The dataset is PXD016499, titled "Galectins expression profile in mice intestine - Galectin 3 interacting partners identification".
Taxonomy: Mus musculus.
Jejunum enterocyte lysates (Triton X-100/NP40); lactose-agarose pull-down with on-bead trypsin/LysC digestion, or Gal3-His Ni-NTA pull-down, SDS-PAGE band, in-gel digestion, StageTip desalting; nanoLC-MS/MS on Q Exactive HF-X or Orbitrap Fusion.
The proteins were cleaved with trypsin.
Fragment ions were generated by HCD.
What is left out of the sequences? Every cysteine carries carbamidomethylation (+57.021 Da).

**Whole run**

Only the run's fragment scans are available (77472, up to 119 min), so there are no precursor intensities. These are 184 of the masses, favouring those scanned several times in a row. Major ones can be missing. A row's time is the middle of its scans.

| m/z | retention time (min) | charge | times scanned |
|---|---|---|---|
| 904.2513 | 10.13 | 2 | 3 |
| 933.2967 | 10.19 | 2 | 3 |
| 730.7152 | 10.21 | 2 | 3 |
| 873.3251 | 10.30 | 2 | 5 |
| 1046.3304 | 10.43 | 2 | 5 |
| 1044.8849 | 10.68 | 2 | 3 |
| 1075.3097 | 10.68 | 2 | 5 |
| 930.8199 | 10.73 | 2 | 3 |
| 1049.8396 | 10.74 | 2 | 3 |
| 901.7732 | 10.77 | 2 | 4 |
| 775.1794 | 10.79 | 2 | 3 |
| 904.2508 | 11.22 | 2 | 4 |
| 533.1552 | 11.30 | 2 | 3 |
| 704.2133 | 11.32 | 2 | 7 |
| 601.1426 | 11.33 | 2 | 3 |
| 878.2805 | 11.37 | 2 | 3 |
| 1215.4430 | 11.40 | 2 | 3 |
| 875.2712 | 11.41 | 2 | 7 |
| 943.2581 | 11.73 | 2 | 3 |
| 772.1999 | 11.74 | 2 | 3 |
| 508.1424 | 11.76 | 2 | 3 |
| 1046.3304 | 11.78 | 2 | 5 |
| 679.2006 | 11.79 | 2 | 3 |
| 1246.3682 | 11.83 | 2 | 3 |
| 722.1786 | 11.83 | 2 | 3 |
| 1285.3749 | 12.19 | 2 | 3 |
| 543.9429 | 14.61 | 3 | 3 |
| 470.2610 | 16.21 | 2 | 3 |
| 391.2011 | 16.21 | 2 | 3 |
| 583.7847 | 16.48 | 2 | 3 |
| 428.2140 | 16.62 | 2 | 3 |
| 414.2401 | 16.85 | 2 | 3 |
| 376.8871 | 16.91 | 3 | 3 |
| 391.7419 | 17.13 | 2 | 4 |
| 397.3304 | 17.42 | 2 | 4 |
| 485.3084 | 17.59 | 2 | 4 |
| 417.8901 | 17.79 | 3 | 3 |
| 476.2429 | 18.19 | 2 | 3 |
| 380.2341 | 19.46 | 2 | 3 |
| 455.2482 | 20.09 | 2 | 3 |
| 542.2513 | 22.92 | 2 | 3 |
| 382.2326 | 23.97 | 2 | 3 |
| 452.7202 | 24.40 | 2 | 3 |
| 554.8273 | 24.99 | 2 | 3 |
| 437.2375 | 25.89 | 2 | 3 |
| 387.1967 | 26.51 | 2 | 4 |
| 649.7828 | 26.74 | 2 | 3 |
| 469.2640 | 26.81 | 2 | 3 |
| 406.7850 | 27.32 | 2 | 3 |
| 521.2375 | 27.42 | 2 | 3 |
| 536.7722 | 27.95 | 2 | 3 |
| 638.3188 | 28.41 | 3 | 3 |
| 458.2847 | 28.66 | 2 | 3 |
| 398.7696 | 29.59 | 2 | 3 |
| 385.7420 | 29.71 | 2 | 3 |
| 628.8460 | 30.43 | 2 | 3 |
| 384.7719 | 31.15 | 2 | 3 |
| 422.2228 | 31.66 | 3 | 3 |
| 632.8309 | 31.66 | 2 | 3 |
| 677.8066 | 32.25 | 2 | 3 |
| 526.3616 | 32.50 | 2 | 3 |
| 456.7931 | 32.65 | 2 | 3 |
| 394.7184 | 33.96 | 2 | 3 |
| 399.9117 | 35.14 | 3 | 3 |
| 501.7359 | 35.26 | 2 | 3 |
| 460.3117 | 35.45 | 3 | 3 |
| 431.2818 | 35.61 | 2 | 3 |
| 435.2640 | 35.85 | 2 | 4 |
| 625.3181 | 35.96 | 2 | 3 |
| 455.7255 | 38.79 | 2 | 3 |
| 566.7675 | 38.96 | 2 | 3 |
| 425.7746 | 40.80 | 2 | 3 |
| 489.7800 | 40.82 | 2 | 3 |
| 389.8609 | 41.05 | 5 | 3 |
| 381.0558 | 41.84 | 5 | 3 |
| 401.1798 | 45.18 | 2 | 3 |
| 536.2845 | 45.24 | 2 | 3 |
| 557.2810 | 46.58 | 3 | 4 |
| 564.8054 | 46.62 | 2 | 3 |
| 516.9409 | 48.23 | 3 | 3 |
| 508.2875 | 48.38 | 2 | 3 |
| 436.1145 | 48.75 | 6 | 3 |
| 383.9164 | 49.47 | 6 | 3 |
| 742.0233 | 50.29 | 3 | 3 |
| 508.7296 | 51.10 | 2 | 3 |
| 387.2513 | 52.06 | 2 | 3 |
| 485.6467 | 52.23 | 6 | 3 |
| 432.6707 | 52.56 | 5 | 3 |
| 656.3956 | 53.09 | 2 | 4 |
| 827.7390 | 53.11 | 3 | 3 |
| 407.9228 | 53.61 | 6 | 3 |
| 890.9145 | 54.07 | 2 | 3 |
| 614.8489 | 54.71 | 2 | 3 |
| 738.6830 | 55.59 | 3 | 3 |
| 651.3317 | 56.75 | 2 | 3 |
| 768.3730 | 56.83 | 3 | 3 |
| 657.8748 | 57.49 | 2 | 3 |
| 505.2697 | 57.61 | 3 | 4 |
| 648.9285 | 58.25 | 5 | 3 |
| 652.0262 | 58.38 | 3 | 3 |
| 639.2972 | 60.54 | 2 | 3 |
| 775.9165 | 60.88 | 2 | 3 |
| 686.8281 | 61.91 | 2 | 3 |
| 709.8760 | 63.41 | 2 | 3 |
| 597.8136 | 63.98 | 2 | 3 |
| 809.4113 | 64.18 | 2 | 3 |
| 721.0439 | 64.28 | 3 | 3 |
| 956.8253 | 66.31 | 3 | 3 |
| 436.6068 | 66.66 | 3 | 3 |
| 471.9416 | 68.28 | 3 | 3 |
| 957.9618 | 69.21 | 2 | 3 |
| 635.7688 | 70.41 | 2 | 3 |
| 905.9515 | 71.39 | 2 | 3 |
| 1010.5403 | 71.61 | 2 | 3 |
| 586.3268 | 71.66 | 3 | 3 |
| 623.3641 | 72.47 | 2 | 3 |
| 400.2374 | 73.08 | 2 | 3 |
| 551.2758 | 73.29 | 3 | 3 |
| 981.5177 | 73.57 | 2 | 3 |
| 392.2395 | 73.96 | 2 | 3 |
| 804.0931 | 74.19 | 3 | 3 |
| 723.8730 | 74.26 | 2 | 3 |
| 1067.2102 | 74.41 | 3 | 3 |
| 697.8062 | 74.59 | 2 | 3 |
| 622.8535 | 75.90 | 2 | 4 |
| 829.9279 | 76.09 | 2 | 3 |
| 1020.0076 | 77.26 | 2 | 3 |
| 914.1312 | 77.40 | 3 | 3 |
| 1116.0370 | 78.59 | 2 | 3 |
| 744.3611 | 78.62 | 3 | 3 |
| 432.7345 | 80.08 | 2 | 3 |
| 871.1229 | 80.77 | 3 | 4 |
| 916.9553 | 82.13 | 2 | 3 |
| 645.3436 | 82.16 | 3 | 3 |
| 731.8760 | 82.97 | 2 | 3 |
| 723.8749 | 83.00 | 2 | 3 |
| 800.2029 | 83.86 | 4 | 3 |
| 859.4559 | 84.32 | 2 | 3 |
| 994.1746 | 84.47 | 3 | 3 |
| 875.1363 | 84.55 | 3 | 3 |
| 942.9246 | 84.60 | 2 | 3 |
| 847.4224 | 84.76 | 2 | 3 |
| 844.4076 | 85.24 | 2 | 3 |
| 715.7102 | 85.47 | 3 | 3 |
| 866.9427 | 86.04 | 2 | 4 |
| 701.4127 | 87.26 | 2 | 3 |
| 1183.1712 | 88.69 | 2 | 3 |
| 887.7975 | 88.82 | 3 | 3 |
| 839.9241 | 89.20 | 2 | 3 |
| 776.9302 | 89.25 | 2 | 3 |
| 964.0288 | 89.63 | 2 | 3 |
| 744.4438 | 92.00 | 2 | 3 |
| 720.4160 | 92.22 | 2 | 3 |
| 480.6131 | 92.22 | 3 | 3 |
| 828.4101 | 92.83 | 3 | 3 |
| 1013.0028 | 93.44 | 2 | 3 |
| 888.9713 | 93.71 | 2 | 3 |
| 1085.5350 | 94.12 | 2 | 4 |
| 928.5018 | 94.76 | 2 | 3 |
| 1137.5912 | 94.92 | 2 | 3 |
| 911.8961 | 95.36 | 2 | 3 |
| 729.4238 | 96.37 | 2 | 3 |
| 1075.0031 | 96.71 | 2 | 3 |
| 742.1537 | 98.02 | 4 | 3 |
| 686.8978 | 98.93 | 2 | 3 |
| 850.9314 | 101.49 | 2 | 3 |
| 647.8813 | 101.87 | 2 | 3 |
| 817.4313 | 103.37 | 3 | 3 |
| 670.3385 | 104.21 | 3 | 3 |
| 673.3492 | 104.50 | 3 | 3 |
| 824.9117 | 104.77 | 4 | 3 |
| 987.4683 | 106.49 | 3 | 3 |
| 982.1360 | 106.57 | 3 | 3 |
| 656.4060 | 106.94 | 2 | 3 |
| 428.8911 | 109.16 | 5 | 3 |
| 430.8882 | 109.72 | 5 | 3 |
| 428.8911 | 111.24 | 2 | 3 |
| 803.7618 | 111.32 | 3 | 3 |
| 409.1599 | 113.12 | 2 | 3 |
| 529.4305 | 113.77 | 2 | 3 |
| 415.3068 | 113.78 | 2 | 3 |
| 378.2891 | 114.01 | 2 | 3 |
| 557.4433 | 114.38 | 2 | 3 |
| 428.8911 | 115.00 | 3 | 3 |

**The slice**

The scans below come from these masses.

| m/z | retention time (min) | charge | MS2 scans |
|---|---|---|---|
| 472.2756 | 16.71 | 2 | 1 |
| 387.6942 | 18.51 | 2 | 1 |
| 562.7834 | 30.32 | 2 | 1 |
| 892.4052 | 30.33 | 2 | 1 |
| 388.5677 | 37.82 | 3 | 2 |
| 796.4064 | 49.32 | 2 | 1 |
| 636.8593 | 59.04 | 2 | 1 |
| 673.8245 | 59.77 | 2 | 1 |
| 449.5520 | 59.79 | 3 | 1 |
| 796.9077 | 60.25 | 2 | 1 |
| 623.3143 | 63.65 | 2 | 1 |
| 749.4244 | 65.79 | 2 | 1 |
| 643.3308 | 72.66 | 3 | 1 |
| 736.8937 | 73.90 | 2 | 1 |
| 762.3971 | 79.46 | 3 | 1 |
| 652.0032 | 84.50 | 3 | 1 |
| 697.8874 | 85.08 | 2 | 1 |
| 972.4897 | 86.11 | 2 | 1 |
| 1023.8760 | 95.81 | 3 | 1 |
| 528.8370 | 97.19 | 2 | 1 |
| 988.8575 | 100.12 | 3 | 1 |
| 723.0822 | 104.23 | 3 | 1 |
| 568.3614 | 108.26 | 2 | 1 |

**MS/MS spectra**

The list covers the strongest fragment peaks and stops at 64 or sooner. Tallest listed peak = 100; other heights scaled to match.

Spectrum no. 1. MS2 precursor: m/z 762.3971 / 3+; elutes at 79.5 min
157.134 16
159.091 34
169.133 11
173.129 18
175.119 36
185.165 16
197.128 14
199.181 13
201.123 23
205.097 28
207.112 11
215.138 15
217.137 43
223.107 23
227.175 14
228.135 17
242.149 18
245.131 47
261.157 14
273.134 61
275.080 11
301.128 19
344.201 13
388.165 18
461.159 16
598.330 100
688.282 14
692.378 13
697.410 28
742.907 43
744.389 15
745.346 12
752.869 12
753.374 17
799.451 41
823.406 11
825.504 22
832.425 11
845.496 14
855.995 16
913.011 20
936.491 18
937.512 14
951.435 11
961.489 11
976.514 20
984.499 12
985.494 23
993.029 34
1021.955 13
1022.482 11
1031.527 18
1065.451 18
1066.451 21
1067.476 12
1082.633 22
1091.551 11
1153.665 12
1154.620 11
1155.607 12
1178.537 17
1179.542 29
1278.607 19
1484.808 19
Matched peaks: 175.119 = y1; 598.330 = y6; 825.504 = y8; 1082.633 = y11; 1153.665 = y12; 692.378 = y14(2+); 1484.808 = y15; 742.907 = y15(2+); 799.451 = y16(2+); 855.995 = y17(2+); 913.011 = y18(2+); 993.029 = y19(2+); 301.128 = b2; 461.159 = b3; 688.282 = b5; 207.112 = y4-NH3(2+); 273.134 = a2; 169.133 = internal VP-CO; 173.129 = internal SL-CO; 197.128 = internal VP; 199.181 = internal LI-CO; 201.123 = internal SL; 215.138 = internal IT; 227.175 = internal LI; 228.135 = internal NL; 275.080 = internal CN; 388.165 = internal CNL; 159.091 = Imm-W
Leading candidate: NWCNLITETAGSLKVPAPASR
Match probability: 0.99

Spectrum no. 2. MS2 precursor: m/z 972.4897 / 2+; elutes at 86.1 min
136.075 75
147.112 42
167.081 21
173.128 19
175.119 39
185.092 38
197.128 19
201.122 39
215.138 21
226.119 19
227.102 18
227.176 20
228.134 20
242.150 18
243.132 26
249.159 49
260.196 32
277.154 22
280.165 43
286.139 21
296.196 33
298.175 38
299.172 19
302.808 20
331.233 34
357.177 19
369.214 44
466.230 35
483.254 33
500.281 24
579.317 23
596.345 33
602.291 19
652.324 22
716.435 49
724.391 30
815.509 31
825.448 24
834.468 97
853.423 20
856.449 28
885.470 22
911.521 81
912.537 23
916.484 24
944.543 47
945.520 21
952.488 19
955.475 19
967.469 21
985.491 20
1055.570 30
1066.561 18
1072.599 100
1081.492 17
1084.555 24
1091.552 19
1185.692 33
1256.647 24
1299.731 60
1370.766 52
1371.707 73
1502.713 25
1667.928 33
Matched peaks: 147.112 = y1; 260.196 = y2; 500.281 = y4; 856.449 = y7; 985.491 = y8; 1256.647 = y11; 201.122 = b2; 483.254 = y4-NH3; 724.391 = y6-NH3; 296.196 = b3-H2O; 173.128 = a2
Leading candidate: ISIEMNGTLEDQLSH(ox)LK
Match probability: 0.40
Alternative assignments: another sequence or form 0.60

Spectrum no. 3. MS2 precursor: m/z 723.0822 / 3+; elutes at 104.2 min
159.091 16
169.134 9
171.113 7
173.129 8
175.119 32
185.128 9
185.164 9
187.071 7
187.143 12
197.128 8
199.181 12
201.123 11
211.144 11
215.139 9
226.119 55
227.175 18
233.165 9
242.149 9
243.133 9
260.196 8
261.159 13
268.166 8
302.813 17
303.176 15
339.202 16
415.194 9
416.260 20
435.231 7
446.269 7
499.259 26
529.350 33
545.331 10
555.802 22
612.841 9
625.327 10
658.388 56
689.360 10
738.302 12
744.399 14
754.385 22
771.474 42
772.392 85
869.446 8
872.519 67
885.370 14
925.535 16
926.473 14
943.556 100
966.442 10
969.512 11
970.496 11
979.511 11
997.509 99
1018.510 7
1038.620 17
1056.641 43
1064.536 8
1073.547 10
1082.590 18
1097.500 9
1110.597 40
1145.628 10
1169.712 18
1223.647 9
Matched peaks: none
Leading candidate: not identified
A peptide near this m/z would explain some peaks: ADHGDEIFLVFGYQFGNIK, 3+, precursor 724.03. Ions: 187.071 = b2; 260.196 = y2; 738.302 = b7; 869.446 = y7; 885.370 = b8; 926.473 = y8; 1073.547 = y9

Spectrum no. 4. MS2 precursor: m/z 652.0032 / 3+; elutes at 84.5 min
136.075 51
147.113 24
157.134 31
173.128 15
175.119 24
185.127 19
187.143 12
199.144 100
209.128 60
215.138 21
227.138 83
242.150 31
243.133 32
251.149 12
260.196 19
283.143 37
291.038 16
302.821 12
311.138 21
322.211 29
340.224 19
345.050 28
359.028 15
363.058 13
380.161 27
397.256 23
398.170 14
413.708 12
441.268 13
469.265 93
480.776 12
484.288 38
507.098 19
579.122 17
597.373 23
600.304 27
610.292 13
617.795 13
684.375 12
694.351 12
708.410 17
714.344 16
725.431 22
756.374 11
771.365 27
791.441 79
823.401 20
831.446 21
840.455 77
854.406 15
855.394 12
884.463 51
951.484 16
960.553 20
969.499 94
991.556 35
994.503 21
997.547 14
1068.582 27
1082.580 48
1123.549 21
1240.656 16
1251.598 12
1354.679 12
Matched peaks: 147.113 = y1; 260.196 = y2; 397.256 = y3; 484.288 = y4; 597.373 = y5; 725.431 = y6; 840.455 = y7; 969.499 = y8; 1082.580 = y9; 1240.656 = y11; 1354.679 = y12; 227.138 = b2; 340.224 = b3; 469.265 = b4; 600.304 = b5; 714.344 = b6; 771.365 = b7; 708.410 = y6-NH3; 951.484 = y8-H2O; 209.128 = b2-H2O; 322.211 = b3-H2O; 854.406 = b8-H2O; 855.394 = b8-NH3; 199.144 = a2; 441.268 = a4; 187.143 = internal TL-CO; 215.138 = internal TL; 242.150 = internal QL; 243.133 = internal IE; 251.149 = internal HL
Leading candidate: (+26)-ISIEMNGTLEDQLSHLK
Match probability: 0.90

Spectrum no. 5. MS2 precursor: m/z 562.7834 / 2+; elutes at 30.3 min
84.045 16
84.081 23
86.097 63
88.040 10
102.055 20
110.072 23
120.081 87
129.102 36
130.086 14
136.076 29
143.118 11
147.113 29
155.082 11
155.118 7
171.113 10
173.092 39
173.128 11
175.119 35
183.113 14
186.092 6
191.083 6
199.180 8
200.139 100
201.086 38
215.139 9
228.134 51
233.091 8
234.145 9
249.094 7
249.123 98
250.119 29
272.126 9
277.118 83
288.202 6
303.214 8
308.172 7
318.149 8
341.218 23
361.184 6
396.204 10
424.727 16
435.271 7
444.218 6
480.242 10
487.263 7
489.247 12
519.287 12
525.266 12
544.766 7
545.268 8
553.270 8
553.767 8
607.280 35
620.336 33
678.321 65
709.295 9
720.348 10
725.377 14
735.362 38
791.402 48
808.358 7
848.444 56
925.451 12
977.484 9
Matched peaks: 147.113 = y1; 303.214 = y2; 519.287 = y4; 620.336 = y5; 735.362 = y6; 848.444 = y7; 424.727 = y7(2+); 977.484 = y8; 489.247 = y8(2+); 277.118 = b2; 129.102 = y1-H2O; 130.086 = y1-NH3; 480.242 = y8-H2O(2+); 249.123 = a2; 84.045 = Imm-E-H2O; 84.081 = Imm-K-NH3; 86.097 = Imm-L/I; 88.040 = Imm-D; 102.055 = Imm-E; 120.081 = Imm-F
Leading candidate: FELDTSERK
Match probability: 0.99

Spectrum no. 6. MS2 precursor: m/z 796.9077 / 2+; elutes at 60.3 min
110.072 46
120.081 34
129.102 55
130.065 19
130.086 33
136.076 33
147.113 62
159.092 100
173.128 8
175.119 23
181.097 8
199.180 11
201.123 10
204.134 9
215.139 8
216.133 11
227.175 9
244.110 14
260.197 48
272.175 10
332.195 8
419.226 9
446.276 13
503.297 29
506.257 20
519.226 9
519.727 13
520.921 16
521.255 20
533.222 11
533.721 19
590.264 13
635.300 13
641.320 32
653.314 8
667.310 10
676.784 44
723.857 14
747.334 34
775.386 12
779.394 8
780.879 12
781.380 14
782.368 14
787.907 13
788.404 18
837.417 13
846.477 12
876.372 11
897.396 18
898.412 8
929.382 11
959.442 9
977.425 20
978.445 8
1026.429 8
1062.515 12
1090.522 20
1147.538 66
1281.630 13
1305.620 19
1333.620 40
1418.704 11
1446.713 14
Matched peaks: 147.113 = y1; 260.197 = y2; 446.276 = y3; 503.297 = y4; 846.477 = y7; 747.334 = b6; 876.372 = b7; 977.425 = b8; 1090.522 = b9; 1147.538 = b10; 1333.620 = b11; 667.310 = b11(2+); 1446.713 = b12; 723.857 = b12(2+); 129.102 = y1-H2O; 130.086 = y1-NH3; 244.110 = b2-H2O; 1062.515 = a9; 1305.620 = a11; 1418.704 = a12; 787.907 = precursor-H2O(2+); 788.404 = precursor-NH3(2+); 215.139 = internal TI; 120.081 = Imm-F; 159.092 = Imm-W
Leading candidate: FNRDVDETIGWIK
Match probability: 0.99

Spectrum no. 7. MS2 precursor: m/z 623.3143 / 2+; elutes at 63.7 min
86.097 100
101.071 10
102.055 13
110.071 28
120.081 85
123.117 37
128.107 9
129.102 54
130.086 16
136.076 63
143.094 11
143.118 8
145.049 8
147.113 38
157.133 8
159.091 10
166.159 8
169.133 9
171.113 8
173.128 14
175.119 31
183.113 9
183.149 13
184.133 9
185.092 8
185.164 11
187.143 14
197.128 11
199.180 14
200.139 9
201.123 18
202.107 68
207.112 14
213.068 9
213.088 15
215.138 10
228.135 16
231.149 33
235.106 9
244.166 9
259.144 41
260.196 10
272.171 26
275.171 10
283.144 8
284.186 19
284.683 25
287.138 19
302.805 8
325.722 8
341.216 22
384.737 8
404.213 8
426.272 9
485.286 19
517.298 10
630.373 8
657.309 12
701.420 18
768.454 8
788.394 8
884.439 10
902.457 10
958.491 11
Matched peaks: 147.113 = y1; 275.171 = y3; 404.213 = y4; 517.298 = y5; 701.420 = y7; 235.106 = b2; 129.102 = y1-H2O; 130.086 = y1-NH3; 200.139 = y2-H2O; 201.123 = y2-NH3; 207.112 = a2; 86.097 = Imm-L/I; 102.055 = Imm-E; 120.081 = Imm-F; 136.076 = Imm-Y
Leading candidate: FSYM(ox)AIIEGAK
Match probability: 0.99

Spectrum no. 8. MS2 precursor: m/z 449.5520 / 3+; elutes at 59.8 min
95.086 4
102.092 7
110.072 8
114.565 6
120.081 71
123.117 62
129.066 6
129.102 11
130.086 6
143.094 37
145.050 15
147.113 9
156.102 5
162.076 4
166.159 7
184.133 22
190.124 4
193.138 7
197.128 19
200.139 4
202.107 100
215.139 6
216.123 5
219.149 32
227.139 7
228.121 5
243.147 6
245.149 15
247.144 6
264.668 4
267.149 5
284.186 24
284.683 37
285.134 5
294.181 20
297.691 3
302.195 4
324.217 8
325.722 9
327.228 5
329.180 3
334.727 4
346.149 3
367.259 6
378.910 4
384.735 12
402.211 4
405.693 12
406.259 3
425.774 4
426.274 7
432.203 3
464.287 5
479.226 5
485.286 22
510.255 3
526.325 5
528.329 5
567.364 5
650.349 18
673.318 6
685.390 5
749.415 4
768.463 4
Matched peaks: 147.113 = y1; 294.181 = y2; 510.255 = y4; 673.318 = y5; 405.693 = y6(2+); 479.226 = y7(2+); 129.102 = y1-H2O; 130.086 = y1-NH3; 215.139 = a2; 110.072 = Imm-H; 120.081 = Imm-F
Leading candidate: EIFFHYSEFK
Match probability: 0.99

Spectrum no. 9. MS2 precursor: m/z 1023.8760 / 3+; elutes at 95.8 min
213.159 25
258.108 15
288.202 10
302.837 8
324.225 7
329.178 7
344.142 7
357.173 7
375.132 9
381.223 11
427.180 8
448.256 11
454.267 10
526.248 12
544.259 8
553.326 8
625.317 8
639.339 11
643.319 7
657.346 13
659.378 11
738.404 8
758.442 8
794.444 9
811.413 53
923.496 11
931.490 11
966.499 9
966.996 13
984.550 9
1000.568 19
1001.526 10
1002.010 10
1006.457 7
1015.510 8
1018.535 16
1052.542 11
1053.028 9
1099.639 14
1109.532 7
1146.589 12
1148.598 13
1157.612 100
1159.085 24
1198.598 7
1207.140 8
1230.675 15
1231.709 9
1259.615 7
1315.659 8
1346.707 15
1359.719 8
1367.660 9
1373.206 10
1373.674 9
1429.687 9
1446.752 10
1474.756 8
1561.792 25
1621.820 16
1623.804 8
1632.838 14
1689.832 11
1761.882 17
Matched peaks: 288.202 = y2; 794.444 = y6; 931.490 = y7; 1018.535 = y8; 1146.589 = y9; 1346.707 = y11; 1474.756 = y12; 1561.792 = y13; 1632.838 = y14; 1761.882 = y15; 966.499 = y17(2+); 1002.010 = y18(2+); 1052.542 = y19(2+); 1157.612 = y21(2+); 1207.140 = y22(2+); 213.159 = b2; 657.346 = b6; 1148.598 = y21-H2O(2+); 639.339 = b6-H2O; 738.404 = b7-H2O; 454.267 = internal PLTAA; 966.996 = y17(2+)+i
Leading candidate: VLLDDTVPLTAAVEASQSLQSHTEYIIR
Match probability: 0.99
Further peaks fit a co-eluting peptide: ADAVQDSEMVELVELEIR, 2+, precursor 1023.51. Ions: 258.108 = b3; 758.442 = y6; 1000.568 = y8; 1099.639 = y9; 1230.675 = y10; 1359.719 = y11; 1446.752 = y12; 1689.832 = y14

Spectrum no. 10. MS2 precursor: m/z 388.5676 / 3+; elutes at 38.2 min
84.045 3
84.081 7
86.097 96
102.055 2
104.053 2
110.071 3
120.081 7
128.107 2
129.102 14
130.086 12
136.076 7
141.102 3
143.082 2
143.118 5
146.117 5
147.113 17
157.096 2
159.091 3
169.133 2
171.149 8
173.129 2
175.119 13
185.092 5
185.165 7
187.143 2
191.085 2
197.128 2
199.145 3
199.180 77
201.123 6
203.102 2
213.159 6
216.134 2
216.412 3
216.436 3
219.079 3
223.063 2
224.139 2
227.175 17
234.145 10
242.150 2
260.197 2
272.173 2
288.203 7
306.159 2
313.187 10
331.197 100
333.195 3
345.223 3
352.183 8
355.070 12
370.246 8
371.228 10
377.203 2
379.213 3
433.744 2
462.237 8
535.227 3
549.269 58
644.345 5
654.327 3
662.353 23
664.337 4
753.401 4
Matched peaks: 175.119 = y1; 345.223 = y3; 654.327 = y6; 753.401 = y7; 377.203 = y7(2+); 433.744 = y8(2+); 199.145 = b2; 171.149 = a2; 86.097 = Imm-L/I; 110.071 = Imm-H
Leading candidate: VVVLVGHDAVR
Match probability: 0.99
Further peaks fit a co-eluting peptide: LLSMPSK, 2+, precursor 388.22. Ions: 147.113 = y1; 227.175 = b2; 234.145 = y2; 331.197 = y3; 462.237 = y4; 549.269 = y5; 662.353 = y6

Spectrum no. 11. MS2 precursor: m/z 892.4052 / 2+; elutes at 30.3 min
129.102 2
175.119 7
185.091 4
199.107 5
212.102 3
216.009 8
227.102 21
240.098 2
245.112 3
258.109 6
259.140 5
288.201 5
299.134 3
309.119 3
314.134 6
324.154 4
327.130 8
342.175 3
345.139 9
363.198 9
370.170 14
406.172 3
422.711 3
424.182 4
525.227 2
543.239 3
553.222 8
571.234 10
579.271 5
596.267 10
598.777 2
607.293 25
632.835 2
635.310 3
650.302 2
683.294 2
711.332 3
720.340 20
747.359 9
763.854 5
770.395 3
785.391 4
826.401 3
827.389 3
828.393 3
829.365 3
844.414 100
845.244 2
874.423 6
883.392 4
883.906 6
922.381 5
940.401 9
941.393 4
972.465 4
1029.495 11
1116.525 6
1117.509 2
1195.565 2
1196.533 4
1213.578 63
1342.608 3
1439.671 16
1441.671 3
Matched peaks: 175.119 = y1; 363.198 = y3; 579.271 = y5; 650.302 = y6; 747.359 = y7; 844.414 = y8; 972.465 = y9; 1029.495 = y10; 1116.525 = y11; 1213.578 = y12; 607.293 = y12(2+); 1342.608 = y13; 1439.671 = y14; 720.340 = y14(2+); 763.854 = y15(2+); 258.109 = b3; 345.139 = b4; 571.234 = b6; 940.401 = b10; 259.140 = y2-NH3; 826.401 = y8-H2O; 827.389 = y8-NH3; 1195.565 = y12-H2O; 598.777 = y12-NH3(2+); 711.332 = y14-H2O(2+); 240.098 = b3-H2O; 327.130 = b4-H2O; 424.182 = b5-H2O; 553.222 = b6-H2O; 922.381 = b10-H2O; 543.239 = a6; 883.392 = precursor-H2O(2+); 185.091 = internal SP; 199.107 = internal PE-CO; 227.102 = internal PE; 314.134 = internal SPE; 324.154 = internal PEP; 370.170 = internal PSGQ; 596.267 = internal PEPSGQ; 828.393 = y8-NH3+i
Leading candidate: EGASPEPSGQPPATDSTR
Match probability: 0.99

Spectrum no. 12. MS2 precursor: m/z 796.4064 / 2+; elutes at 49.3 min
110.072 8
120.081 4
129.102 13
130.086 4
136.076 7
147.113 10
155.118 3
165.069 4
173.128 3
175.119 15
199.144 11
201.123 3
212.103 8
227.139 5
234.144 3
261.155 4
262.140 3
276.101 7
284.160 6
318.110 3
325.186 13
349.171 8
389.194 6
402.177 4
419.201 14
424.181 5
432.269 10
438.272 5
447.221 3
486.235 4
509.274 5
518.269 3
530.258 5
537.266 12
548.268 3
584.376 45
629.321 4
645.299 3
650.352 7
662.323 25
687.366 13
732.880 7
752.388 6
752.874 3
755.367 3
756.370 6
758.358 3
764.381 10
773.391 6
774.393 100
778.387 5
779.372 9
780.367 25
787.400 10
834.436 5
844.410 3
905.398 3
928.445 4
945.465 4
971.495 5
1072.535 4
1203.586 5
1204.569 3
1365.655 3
Matched peaks: 175.119 = y1; 432.269 = y3; 773.391 = y6; 945.465 = y8; 1365.655 = y12; 732.880 = y13(2+); 227.139 = b2; 284.160 = b3; 447.221 = b4; 548.268 = b5; 755.367 = y6-H2O; 756.370 = y6-NH3; 928.445 = y8-NH3; 530.258 = b5-H2O; 629.321 = b6-H2O; 199.144 = a2; 787.400 = precursor-H2O(2+); 136.076 = Imm-Y
Leading candidate: (+26)-TVGYTVTAPEDTRR
Match probability: 0.90

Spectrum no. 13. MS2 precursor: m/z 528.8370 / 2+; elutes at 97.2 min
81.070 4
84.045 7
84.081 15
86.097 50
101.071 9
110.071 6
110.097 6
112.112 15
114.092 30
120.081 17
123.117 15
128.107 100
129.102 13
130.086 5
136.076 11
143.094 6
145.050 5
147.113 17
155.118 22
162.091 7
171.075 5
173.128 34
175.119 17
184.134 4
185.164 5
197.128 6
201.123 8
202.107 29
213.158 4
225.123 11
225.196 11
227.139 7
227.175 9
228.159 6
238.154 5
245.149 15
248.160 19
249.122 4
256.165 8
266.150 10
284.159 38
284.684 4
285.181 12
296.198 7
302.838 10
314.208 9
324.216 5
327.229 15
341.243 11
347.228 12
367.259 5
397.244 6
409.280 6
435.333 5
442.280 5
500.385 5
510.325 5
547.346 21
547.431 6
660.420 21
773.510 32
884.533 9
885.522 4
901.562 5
Matched peaks: 147.113 = y1; 248.160 = y2; 347.228 = y3; 547.346 = y5; 660.420 = y6; 773.510 = y7; 901.562 = y8; 284.159 = b2; 397.244 = b3; 510.325 = b4; 129.102 = y1-H2O; 130.086 = y1-NH3; 884.533 = y8-NH3; 442.280 = y8-H2O(2+); 266.150 = b2-H2O; 128.107 = a1; 256.165 = a2; 173.128 = internal LS-CO; 185.164 = internal LV-CO; 201.123 = internal LS; 213.158 = internal LV; 227.175 = internal LL; 296.198 = internal LLS-H2O; 314.208 = internal LLS; 84.045 = Imm-Q-NH3; 84.081 = Imm-K-NH3; 86.097 = Imm-L/I; 101.071 = Imm-Q
Leading candidate: (ac)-LQLLSLVTK
Match probability: 0.85
Alternative assignments: another sequence or form 0.15

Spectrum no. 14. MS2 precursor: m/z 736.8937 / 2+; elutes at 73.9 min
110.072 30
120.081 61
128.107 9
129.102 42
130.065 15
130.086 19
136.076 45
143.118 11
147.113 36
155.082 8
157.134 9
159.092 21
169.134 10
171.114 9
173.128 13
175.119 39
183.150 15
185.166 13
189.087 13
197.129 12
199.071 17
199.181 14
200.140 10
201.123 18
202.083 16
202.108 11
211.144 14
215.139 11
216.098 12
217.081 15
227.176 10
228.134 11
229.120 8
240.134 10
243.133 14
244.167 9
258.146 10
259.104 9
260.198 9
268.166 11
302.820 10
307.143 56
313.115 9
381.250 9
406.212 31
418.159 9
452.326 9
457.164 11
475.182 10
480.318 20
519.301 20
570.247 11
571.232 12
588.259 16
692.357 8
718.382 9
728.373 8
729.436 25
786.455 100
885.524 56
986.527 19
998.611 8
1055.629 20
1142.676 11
Matched peaks: 147.113 = y1; 307.143 = y2; 406.212 = y3; 519.301 = y4; 729.436 = y6; 786.455 = y7; 885.524 = y8; 998.611 = y9; 1055.629 = y10; 1142.676 = y11; 217.081 = b2; 418.159 = b4; 475.182 = b5; 588.259 = b6; 129.102 = y1-H2O; 130.086 = y1-NH3; 199.071 = b2-H2O; 313.115 = b3-H2O; 457.164 = b5-H2O; 570.247 = b6-H2O; 571.232 = b6-NH3; 189.087 = a2; 728.373 = precursor-NH3(2+); 143.118 = internal GL-CO; 155.082 = internal GP; 171.114 = internal GL; 183.150 = internal PL-CO; 199.181 = internal LL-CO; 202.083 = internal NS; 211.144 = internal PL; 216.098 = internal TN; 227.176 = internal LL; 240.134 = internal SGL-H2O; 258.146 = internal SGL; 259.104 = internal NSG; 268.166 = internal GPL; 381.250 = internal GPLL
Leading candidate: DTNSGLVGPLLVCK
Match probability: 0.99

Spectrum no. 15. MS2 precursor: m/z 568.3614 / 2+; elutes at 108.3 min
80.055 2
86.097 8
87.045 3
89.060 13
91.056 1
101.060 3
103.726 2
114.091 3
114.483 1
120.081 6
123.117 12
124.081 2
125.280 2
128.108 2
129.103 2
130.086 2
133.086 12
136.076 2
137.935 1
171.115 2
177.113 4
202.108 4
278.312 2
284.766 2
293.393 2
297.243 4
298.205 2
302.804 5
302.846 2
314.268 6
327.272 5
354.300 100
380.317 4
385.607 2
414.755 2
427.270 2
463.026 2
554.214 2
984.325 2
Matched peaks: none
Leading candidate: unassigned

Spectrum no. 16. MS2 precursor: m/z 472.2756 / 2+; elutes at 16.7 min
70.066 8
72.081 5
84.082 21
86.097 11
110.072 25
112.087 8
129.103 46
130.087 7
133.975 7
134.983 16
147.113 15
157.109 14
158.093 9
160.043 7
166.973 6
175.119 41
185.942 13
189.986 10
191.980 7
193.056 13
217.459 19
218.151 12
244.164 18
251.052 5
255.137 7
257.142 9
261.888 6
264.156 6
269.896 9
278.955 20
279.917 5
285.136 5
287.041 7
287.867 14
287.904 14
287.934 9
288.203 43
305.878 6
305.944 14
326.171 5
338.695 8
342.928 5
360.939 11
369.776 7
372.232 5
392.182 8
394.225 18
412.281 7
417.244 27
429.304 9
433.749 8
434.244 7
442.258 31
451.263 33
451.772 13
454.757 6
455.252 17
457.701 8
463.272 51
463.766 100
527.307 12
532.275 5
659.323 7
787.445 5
Matched peaks: 175.119 = y1; 288.203 = y2; 417.244 = y3; 532.275 = y4; 787.445 = y6; 394.225 = y6(2+); 412.281 = b3; 527.307 = b4; 264.156 = b4(2+); 157.109 = y1-H2O; 158.093 = y1-NH3; 463.272 = precursor-H2O(2+); 463.766 = precursor-NH3(2+); 72.081 = Imm-V; 86.097 = Imm-L/I; 112.087 = Imm-R-NH3
Leading candidate: RVRDELR
Match probability: 0.95

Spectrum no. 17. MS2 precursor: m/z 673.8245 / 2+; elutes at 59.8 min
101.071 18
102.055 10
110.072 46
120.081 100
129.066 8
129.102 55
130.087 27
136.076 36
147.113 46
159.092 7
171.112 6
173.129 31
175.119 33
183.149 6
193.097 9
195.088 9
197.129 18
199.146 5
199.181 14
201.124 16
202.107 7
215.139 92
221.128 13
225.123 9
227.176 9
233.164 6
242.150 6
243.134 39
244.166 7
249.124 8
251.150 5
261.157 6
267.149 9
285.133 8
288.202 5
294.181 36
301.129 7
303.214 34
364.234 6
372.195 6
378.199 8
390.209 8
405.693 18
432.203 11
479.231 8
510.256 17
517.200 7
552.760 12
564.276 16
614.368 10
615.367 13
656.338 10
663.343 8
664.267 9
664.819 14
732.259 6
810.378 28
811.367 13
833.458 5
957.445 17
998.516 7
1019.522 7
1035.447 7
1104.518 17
Same neutral mass as scan 8, at another charge and at about the same time. Recurring here: that scan's y1, y2, y4, y6(2+) and y7(2+).
Matched peaks: 147.113 = y1; 294.181 = y2; 510.256 = y4; 810.378 = y6; 405.693 = y6(2+); 957.445 = y7; 479.231 = y7(2+); 1104.518 = y8; 552.760 = y8(2+); 243.134 = b2; 129.102 = y1-H2O; 130.087 = y1-NH3; 225.123 = b2-H2O; 372.195 = b3-H2O; 1035.447 = b8-H2O; 102.055 = a1; 215.139 = a2; 664.819 = precursor-H2O(2+); 233.164 = internal IF-CO; 261.157 = internal IF; 285.133 = internal FH; 301.129 = internal HY; 432.203 = internal FFH; 517.200 = internal HYSE; 110.072 = Imm-H; 120.081 = Imm-F; 136.076 = Imm-Y
Leading candidate: EIFFHYSEFK
Match probability: 0.99

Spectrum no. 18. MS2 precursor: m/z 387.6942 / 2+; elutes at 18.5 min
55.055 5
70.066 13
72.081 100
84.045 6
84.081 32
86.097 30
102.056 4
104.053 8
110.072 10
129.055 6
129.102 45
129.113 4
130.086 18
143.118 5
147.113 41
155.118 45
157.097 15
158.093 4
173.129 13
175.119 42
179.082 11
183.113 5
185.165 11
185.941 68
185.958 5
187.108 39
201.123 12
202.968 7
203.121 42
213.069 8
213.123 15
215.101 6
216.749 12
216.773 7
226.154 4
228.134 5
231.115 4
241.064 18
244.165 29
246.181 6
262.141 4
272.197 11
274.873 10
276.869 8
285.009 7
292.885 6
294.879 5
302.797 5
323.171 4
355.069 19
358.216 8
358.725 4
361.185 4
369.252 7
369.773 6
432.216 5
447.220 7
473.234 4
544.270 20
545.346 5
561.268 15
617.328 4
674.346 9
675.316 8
Matched peaks: 147.113 = y1; 244.165 = y2; 473.234 = y4; 544.270 = y5; 675.316 = y6; 231.115 = b2; 129.102 = y1-H2O; 130.086 = y1-NH3; 226.154 = y2-H2O; 203.121 = a2; 70.066 = Imm-P; 72.081 = Imm-V; 84.081 = Imm-K-NH3; 104.053 = Imm-M
Leading candidate: VMADNPK
Match probability: 0.98

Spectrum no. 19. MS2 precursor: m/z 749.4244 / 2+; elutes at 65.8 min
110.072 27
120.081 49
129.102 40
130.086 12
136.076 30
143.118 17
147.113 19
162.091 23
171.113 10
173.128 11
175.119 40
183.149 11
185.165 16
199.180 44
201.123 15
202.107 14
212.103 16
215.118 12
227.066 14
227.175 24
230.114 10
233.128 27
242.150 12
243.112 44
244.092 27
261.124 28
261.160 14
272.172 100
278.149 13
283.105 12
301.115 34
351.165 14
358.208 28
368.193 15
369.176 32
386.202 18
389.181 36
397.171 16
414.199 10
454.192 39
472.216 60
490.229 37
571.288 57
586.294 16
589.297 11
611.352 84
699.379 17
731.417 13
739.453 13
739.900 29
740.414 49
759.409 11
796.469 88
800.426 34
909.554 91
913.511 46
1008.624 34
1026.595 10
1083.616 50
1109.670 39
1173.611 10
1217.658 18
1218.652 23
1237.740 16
Matched peaks: 175.119 = y1; 272.172 = y2; 611.352 = y5; 739.453 = y6; 796.469 = y7; 909.554 = y8; 1008.624 = y9; 1109.670 = y10; 1237.740 = y11; 261.124 = b2; 389.181 = b3; 490.229 = b4; 589.297 = b5; 759.409 = b7; 243.112 = b2-H2O; 472.216 = b4-H2O; 571.288 = b5-H2O; 162.091 = a1; 233.128 = a2; 740.414 = precursor-H2O(2+); 143.118 = internal IG-CO; 171.113 = internal IG; 173.128 = internal TV-CO; 201.123 = internal TV; 212.103 = internal QT-H2O; 230.114 = internal QT; 120.081 = Imm-F
Leading candidate: (ac)-FAQTVIGKPIEPR
Match probability: 0.90

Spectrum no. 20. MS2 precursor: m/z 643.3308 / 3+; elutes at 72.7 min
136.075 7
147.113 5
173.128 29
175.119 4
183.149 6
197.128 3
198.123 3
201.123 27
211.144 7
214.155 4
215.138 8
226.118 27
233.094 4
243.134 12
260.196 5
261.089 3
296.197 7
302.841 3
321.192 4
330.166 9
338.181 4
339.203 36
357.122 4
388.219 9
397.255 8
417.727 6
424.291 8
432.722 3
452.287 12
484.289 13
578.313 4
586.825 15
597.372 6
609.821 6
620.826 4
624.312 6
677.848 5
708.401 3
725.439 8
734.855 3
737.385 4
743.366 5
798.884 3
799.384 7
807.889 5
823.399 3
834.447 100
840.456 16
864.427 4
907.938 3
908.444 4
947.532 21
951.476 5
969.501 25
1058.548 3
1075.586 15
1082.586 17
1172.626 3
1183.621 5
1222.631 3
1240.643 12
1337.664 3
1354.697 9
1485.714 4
Against scan 4, this peptide measures about 26.02 Da lighter. Shared peaks include that scan's y4, y5, y6, y7, y8, y9, y11 and y12. Shifted by that mass: scan 4's b2 to 201.123.
Matched peaks: 147.113 = y1; 260.196 = y2; 397.255 = y3; 484.289 = y4; 597.372 = y5; 725.439 = y6; 840.456 = y7; 969.501 = y8; 1082.586 = y9; 1183.621 = y10; 1240.643 = y11; 620.826 = y11(2+); 1354.697 = y12; 677.848 = y12(2+); 1485.714 = y13; 743.366 = y13(2+); 807.889 = y14(2+); 864.427 = y15(2+); 907.938 = y16(2+); 201.123 = b2; 708.401 = y6-NH3; 951.476 = y8-H2O; 1222.631 = y11-H2O; 1337.664 = y12-NH3; 734.855 = y13-NH3(2+); 798.884 = y14-H2O(2+); 799.384 = y14-NH3(2+); 296.197 = b3-H2O; 173.128 = a2; 197.128 = internal TL-H2O; 215.138 = internal TL; 233.094 = internal EM-CO; 243.134 = internal IE; 261.089 = internal EM; 330.166 = internal SIE; 338.181 = internal LSH; 908.444 = y16(2+)+i
Leading candidate: ISIEMNGTLEDQLSHLK
Match probability: 0.99
Further peaks fit a co-eluting peptide: LPQLPITNFSR, 2+, precursor 643.37. Ions: 175.119 = y1; 211.144 = b2; 339.203 = b3; 452.287 = b4; 624.312 = y5; 834.447 = y7; 947.532 = y8; 1075.586 = y9

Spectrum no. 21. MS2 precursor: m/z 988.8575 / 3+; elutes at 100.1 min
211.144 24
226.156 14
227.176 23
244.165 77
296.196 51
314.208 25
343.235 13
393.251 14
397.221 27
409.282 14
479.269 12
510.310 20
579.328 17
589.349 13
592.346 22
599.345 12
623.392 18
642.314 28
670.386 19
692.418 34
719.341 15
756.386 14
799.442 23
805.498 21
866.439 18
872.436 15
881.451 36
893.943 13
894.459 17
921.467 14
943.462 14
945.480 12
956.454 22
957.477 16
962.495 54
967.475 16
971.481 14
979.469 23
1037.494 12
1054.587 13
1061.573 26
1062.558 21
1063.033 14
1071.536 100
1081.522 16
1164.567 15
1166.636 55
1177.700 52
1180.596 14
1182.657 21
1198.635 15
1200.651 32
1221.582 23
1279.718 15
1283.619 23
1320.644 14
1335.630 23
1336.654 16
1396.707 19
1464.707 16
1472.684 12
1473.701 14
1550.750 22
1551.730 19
Matched peaks: 244.165 = y2; 343.235 = y3; 599.345 = y5; 670.386 = y6; 799.442 = y7; 962.495 = y8; 1061.573 = y9; 1221.582 = y10; 1335.630 = y11; 1550.750 = y13; 1071.536 = y19(2+); 1164.567 = y20(2+); 227.176 = b2; 314.208 = b3; 226.156 = y2-H2O; 945.480 = y8-NH3; 1063.033 = y19-NH3(2+); 296.196 = b3-H2O; 409.282 = b4-H2O; 805.498 = b7-H2O; 397.221 = internal PIW; 510.310 = internal IPIW; 592.346 = internal PPNLGI
Leading candidate: ILSIPIWPPNLGISQNCVYEAQQVPK
Match probability: 0.99

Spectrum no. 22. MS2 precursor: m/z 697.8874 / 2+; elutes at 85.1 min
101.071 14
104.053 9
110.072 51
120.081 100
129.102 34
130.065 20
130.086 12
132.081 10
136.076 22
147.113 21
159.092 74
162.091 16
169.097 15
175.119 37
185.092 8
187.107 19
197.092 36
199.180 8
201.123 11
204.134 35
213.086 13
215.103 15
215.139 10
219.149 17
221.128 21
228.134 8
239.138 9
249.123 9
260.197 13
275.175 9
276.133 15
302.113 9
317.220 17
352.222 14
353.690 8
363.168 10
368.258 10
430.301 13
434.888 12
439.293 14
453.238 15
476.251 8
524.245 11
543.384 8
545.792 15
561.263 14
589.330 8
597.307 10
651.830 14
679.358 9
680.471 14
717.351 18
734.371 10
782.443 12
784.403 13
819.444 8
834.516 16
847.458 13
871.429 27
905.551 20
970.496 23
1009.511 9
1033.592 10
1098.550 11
Matched peaks: 147.113 = y1; 204.134 = y2; 317.220 = y3; 430.301 = y4; 543.384 = y5; 834.516 = y7; 905.551 = y8; 1033.592 = y9; 215.103 = b2; 561.263 = b5; 129.102 = y1-H2O; 130.086 = y1-NH3; 197.092 = b2-H2O; 187.107 = a2; 363.168 = internal QAY; 476.251 = internal AYQI; 101.071 = Imm-Q; 120.081 = Imm-F; 136.076 = Imm-Y
Leading candidate: (ac)-ATFQAYQILIGK
Match probability: 0.90

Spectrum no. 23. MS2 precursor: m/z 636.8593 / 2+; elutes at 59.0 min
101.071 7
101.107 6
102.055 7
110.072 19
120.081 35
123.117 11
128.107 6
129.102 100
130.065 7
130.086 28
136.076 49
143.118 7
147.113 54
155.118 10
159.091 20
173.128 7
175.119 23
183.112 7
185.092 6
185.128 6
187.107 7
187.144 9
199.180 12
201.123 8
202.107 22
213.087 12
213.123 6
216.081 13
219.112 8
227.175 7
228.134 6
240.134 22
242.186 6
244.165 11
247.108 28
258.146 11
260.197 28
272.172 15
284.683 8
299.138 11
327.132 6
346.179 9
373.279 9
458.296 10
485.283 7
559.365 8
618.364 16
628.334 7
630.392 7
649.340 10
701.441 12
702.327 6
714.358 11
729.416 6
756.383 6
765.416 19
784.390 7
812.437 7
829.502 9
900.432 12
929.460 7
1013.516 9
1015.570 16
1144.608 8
Matched peaks: 147.113 = y1; 260.197 = y2; 373.279 = y3; 559.365 = y4; 630.392 = y5; 701.441 = y6; 829.502 = y7; 1015.570 = y8; 1144.608 = y9; 258.146 = b2; 714.358 = b6; 900.432 = b7; 1013.516 = b8; 129.102 = y1-H2O; 130.086 = y1-NH3; 242.186 = y2-H2O; 240.134 = b2-H2O; 101.107 = a1; 628.334 = precursor-NH3(2+); 101.071 = Imm-Q; 102.055 = Imm-E; 159.091 = Imm-W
Leading candidate: KEWQAAWLLK
Match probability: 0.99

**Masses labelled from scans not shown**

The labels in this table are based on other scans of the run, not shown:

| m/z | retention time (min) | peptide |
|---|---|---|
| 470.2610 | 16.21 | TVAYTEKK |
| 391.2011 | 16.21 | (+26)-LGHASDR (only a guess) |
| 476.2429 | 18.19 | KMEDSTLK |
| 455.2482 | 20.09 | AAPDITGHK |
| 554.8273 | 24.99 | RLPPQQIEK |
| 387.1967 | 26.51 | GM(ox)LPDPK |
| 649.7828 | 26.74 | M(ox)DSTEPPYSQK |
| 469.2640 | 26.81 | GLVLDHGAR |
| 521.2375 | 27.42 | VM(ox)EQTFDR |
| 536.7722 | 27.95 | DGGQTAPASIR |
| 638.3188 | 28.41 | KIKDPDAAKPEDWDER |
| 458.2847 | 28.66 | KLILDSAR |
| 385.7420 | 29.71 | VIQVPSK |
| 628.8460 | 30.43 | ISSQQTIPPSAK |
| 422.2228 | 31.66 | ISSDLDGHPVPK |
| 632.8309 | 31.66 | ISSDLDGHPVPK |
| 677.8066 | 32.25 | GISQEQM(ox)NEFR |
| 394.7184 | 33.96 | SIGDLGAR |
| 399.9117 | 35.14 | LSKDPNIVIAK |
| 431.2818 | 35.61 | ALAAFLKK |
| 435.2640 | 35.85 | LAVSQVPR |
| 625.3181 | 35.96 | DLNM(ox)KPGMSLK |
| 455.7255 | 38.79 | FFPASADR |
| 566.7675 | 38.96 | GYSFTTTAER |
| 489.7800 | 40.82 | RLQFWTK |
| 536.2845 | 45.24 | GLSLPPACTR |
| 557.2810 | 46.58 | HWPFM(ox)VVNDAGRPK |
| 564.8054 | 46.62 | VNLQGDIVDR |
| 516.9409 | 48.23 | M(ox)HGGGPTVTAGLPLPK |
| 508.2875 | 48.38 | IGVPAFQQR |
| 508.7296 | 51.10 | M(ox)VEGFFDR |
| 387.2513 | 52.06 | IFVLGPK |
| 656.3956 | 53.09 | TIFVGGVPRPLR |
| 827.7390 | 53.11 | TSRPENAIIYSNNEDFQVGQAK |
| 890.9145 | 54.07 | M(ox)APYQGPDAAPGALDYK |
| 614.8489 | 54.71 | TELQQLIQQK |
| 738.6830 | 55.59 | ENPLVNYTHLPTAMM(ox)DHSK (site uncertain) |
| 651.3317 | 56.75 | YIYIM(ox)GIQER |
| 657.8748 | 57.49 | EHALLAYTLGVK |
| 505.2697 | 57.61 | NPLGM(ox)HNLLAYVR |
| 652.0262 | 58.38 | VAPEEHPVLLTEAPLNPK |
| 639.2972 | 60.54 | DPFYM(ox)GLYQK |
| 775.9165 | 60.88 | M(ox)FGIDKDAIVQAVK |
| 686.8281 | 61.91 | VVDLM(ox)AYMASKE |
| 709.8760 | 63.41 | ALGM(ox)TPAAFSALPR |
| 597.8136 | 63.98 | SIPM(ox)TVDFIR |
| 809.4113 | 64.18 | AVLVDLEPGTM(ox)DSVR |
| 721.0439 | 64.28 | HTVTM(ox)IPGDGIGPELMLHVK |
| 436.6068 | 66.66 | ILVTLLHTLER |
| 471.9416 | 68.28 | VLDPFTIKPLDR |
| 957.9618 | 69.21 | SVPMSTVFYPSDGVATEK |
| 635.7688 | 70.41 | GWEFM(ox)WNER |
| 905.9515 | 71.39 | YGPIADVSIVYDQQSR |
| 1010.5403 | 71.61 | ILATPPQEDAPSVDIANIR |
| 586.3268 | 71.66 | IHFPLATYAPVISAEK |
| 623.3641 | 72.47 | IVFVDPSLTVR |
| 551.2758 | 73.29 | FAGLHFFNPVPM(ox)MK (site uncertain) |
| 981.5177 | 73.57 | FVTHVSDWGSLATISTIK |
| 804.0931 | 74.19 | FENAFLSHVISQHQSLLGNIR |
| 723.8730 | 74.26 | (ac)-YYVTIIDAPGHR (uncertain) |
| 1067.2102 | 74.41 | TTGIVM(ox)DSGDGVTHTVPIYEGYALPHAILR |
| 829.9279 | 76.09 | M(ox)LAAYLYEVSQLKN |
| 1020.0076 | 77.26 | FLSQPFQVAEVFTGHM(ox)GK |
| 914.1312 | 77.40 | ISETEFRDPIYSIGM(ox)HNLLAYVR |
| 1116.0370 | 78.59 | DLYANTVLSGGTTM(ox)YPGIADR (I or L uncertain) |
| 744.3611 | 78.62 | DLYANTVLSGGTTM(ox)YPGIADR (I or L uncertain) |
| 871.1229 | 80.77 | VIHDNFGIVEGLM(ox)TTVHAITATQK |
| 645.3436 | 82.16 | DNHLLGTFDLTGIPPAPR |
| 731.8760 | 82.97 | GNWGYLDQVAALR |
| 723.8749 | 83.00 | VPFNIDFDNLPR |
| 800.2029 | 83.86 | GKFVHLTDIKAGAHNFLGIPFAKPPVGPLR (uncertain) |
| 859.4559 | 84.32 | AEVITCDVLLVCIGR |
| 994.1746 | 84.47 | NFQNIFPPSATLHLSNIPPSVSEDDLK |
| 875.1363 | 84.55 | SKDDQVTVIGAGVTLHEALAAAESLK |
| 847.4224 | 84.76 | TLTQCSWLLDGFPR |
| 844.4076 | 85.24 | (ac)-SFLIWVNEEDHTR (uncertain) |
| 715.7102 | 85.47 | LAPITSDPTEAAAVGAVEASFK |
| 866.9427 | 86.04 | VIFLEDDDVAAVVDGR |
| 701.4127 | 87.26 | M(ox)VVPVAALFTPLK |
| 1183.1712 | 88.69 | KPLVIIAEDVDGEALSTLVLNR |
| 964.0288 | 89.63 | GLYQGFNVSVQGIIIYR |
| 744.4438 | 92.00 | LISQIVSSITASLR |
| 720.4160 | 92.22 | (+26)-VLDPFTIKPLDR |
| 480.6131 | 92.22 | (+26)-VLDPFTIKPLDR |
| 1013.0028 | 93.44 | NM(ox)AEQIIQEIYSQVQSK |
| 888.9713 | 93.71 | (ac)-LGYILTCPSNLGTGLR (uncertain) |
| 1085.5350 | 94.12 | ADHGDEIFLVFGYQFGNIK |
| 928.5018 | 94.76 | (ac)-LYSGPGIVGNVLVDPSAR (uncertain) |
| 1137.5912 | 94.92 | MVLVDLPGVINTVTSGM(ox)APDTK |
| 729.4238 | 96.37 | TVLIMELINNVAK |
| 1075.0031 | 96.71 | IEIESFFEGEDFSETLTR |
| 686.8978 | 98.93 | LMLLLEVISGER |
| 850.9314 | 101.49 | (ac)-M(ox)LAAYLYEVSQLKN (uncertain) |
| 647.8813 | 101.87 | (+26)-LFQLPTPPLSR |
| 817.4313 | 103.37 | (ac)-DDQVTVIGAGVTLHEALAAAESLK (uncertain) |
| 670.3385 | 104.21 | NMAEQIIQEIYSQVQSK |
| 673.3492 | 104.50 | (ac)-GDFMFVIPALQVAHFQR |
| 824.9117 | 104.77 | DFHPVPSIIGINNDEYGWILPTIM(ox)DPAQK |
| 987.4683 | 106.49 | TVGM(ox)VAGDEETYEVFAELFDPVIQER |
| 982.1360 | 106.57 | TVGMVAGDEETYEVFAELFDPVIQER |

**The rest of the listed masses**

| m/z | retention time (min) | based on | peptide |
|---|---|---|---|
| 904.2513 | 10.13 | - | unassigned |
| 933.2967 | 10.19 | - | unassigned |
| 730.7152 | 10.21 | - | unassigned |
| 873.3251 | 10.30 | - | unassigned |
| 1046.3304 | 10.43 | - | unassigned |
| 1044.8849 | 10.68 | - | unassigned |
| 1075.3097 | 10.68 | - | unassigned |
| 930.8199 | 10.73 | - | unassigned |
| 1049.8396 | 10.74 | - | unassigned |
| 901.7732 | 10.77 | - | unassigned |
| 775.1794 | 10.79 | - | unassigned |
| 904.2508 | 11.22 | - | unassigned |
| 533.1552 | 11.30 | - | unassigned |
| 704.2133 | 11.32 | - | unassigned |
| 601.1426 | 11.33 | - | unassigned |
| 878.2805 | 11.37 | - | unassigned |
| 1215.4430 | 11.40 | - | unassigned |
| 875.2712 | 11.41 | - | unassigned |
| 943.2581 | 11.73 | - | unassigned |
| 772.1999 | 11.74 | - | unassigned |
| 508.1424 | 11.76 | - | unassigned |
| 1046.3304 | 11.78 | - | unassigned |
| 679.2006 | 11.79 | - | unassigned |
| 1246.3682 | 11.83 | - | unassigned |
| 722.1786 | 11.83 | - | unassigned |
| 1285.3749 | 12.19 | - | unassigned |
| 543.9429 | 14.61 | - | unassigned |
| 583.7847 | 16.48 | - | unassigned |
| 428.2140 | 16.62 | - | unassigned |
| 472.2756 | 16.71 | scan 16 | RVRDELR |
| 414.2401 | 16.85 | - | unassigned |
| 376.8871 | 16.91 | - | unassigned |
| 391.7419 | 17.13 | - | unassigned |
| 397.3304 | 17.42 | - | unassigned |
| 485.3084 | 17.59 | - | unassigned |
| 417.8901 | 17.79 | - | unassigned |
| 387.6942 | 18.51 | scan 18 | VMADNPK |
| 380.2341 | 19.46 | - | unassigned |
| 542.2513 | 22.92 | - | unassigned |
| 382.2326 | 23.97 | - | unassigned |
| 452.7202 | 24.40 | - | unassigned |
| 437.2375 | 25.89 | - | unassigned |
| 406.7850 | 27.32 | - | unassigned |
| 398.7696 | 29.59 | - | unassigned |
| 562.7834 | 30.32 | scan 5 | FELDTSERK |
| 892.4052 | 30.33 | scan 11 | EGASPEPSGQPPATDSTR |
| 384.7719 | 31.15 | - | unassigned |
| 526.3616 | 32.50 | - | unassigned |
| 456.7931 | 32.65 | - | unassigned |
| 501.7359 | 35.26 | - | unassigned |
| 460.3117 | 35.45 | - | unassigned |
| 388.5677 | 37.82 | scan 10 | VVVLVGHDAVR |
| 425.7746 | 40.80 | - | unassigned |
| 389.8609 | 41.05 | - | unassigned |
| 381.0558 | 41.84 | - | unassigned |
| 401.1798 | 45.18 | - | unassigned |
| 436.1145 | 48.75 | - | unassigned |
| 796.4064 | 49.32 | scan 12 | (+26)-TVGYTVTAPEDTRR |
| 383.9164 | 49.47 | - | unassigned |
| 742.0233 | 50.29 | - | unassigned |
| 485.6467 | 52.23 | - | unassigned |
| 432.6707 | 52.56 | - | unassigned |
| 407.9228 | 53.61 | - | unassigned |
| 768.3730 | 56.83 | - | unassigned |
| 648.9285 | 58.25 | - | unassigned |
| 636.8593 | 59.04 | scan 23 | KEWQAAWLLK |
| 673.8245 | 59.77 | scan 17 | EIFFHYSEFK |
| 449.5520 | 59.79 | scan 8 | EIFFHYSEFK |
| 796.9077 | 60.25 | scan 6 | FNRDVDETIGWIK |
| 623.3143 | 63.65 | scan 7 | FSYM(ox)AIIEGAK |
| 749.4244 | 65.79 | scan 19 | (ac)-FAQTVIGKPIEPR |
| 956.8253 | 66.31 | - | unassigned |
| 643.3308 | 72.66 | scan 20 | ISIEMNGTLEDQLSHLK |
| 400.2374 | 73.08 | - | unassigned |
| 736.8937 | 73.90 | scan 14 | DTNSGLVGPLLVCK |
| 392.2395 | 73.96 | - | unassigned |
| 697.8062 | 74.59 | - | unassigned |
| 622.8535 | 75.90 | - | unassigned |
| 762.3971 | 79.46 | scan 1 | NWCNLITETAGSLKVPAPASR |
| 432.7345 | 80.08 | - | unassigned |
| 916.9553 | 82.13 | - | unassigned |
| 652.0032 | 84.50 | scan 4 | (+26)-ISIEMNGTLEDQLSHLK |
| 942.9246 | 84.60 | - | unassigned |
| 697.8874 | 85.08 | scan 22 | (ac)-ATFQAYQILIGK |
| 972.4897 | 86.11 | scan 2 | ISIEMNGTLEDQLSH(ox)LK (only a guess) |
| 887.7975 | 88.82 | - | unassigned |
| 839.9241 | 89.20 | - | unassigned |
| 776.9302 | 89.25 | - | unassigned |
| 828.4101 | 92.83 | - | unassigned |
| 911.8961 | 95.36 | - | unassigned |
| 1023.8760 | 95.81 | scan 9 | VLLDDTVPLTAAVEASQSLQSHTEYIIR |
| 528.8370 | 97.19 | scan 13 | (ac)-LQLLSLVTK |
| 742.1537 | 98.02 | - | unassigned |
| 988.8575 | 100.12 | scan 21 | ILSIPIWPPNLGISQNCVYEAQQVPK |
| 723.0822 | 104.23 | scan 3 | unassigned |
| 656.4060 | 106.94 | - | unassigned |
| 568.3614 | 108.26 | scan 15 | unassigned |
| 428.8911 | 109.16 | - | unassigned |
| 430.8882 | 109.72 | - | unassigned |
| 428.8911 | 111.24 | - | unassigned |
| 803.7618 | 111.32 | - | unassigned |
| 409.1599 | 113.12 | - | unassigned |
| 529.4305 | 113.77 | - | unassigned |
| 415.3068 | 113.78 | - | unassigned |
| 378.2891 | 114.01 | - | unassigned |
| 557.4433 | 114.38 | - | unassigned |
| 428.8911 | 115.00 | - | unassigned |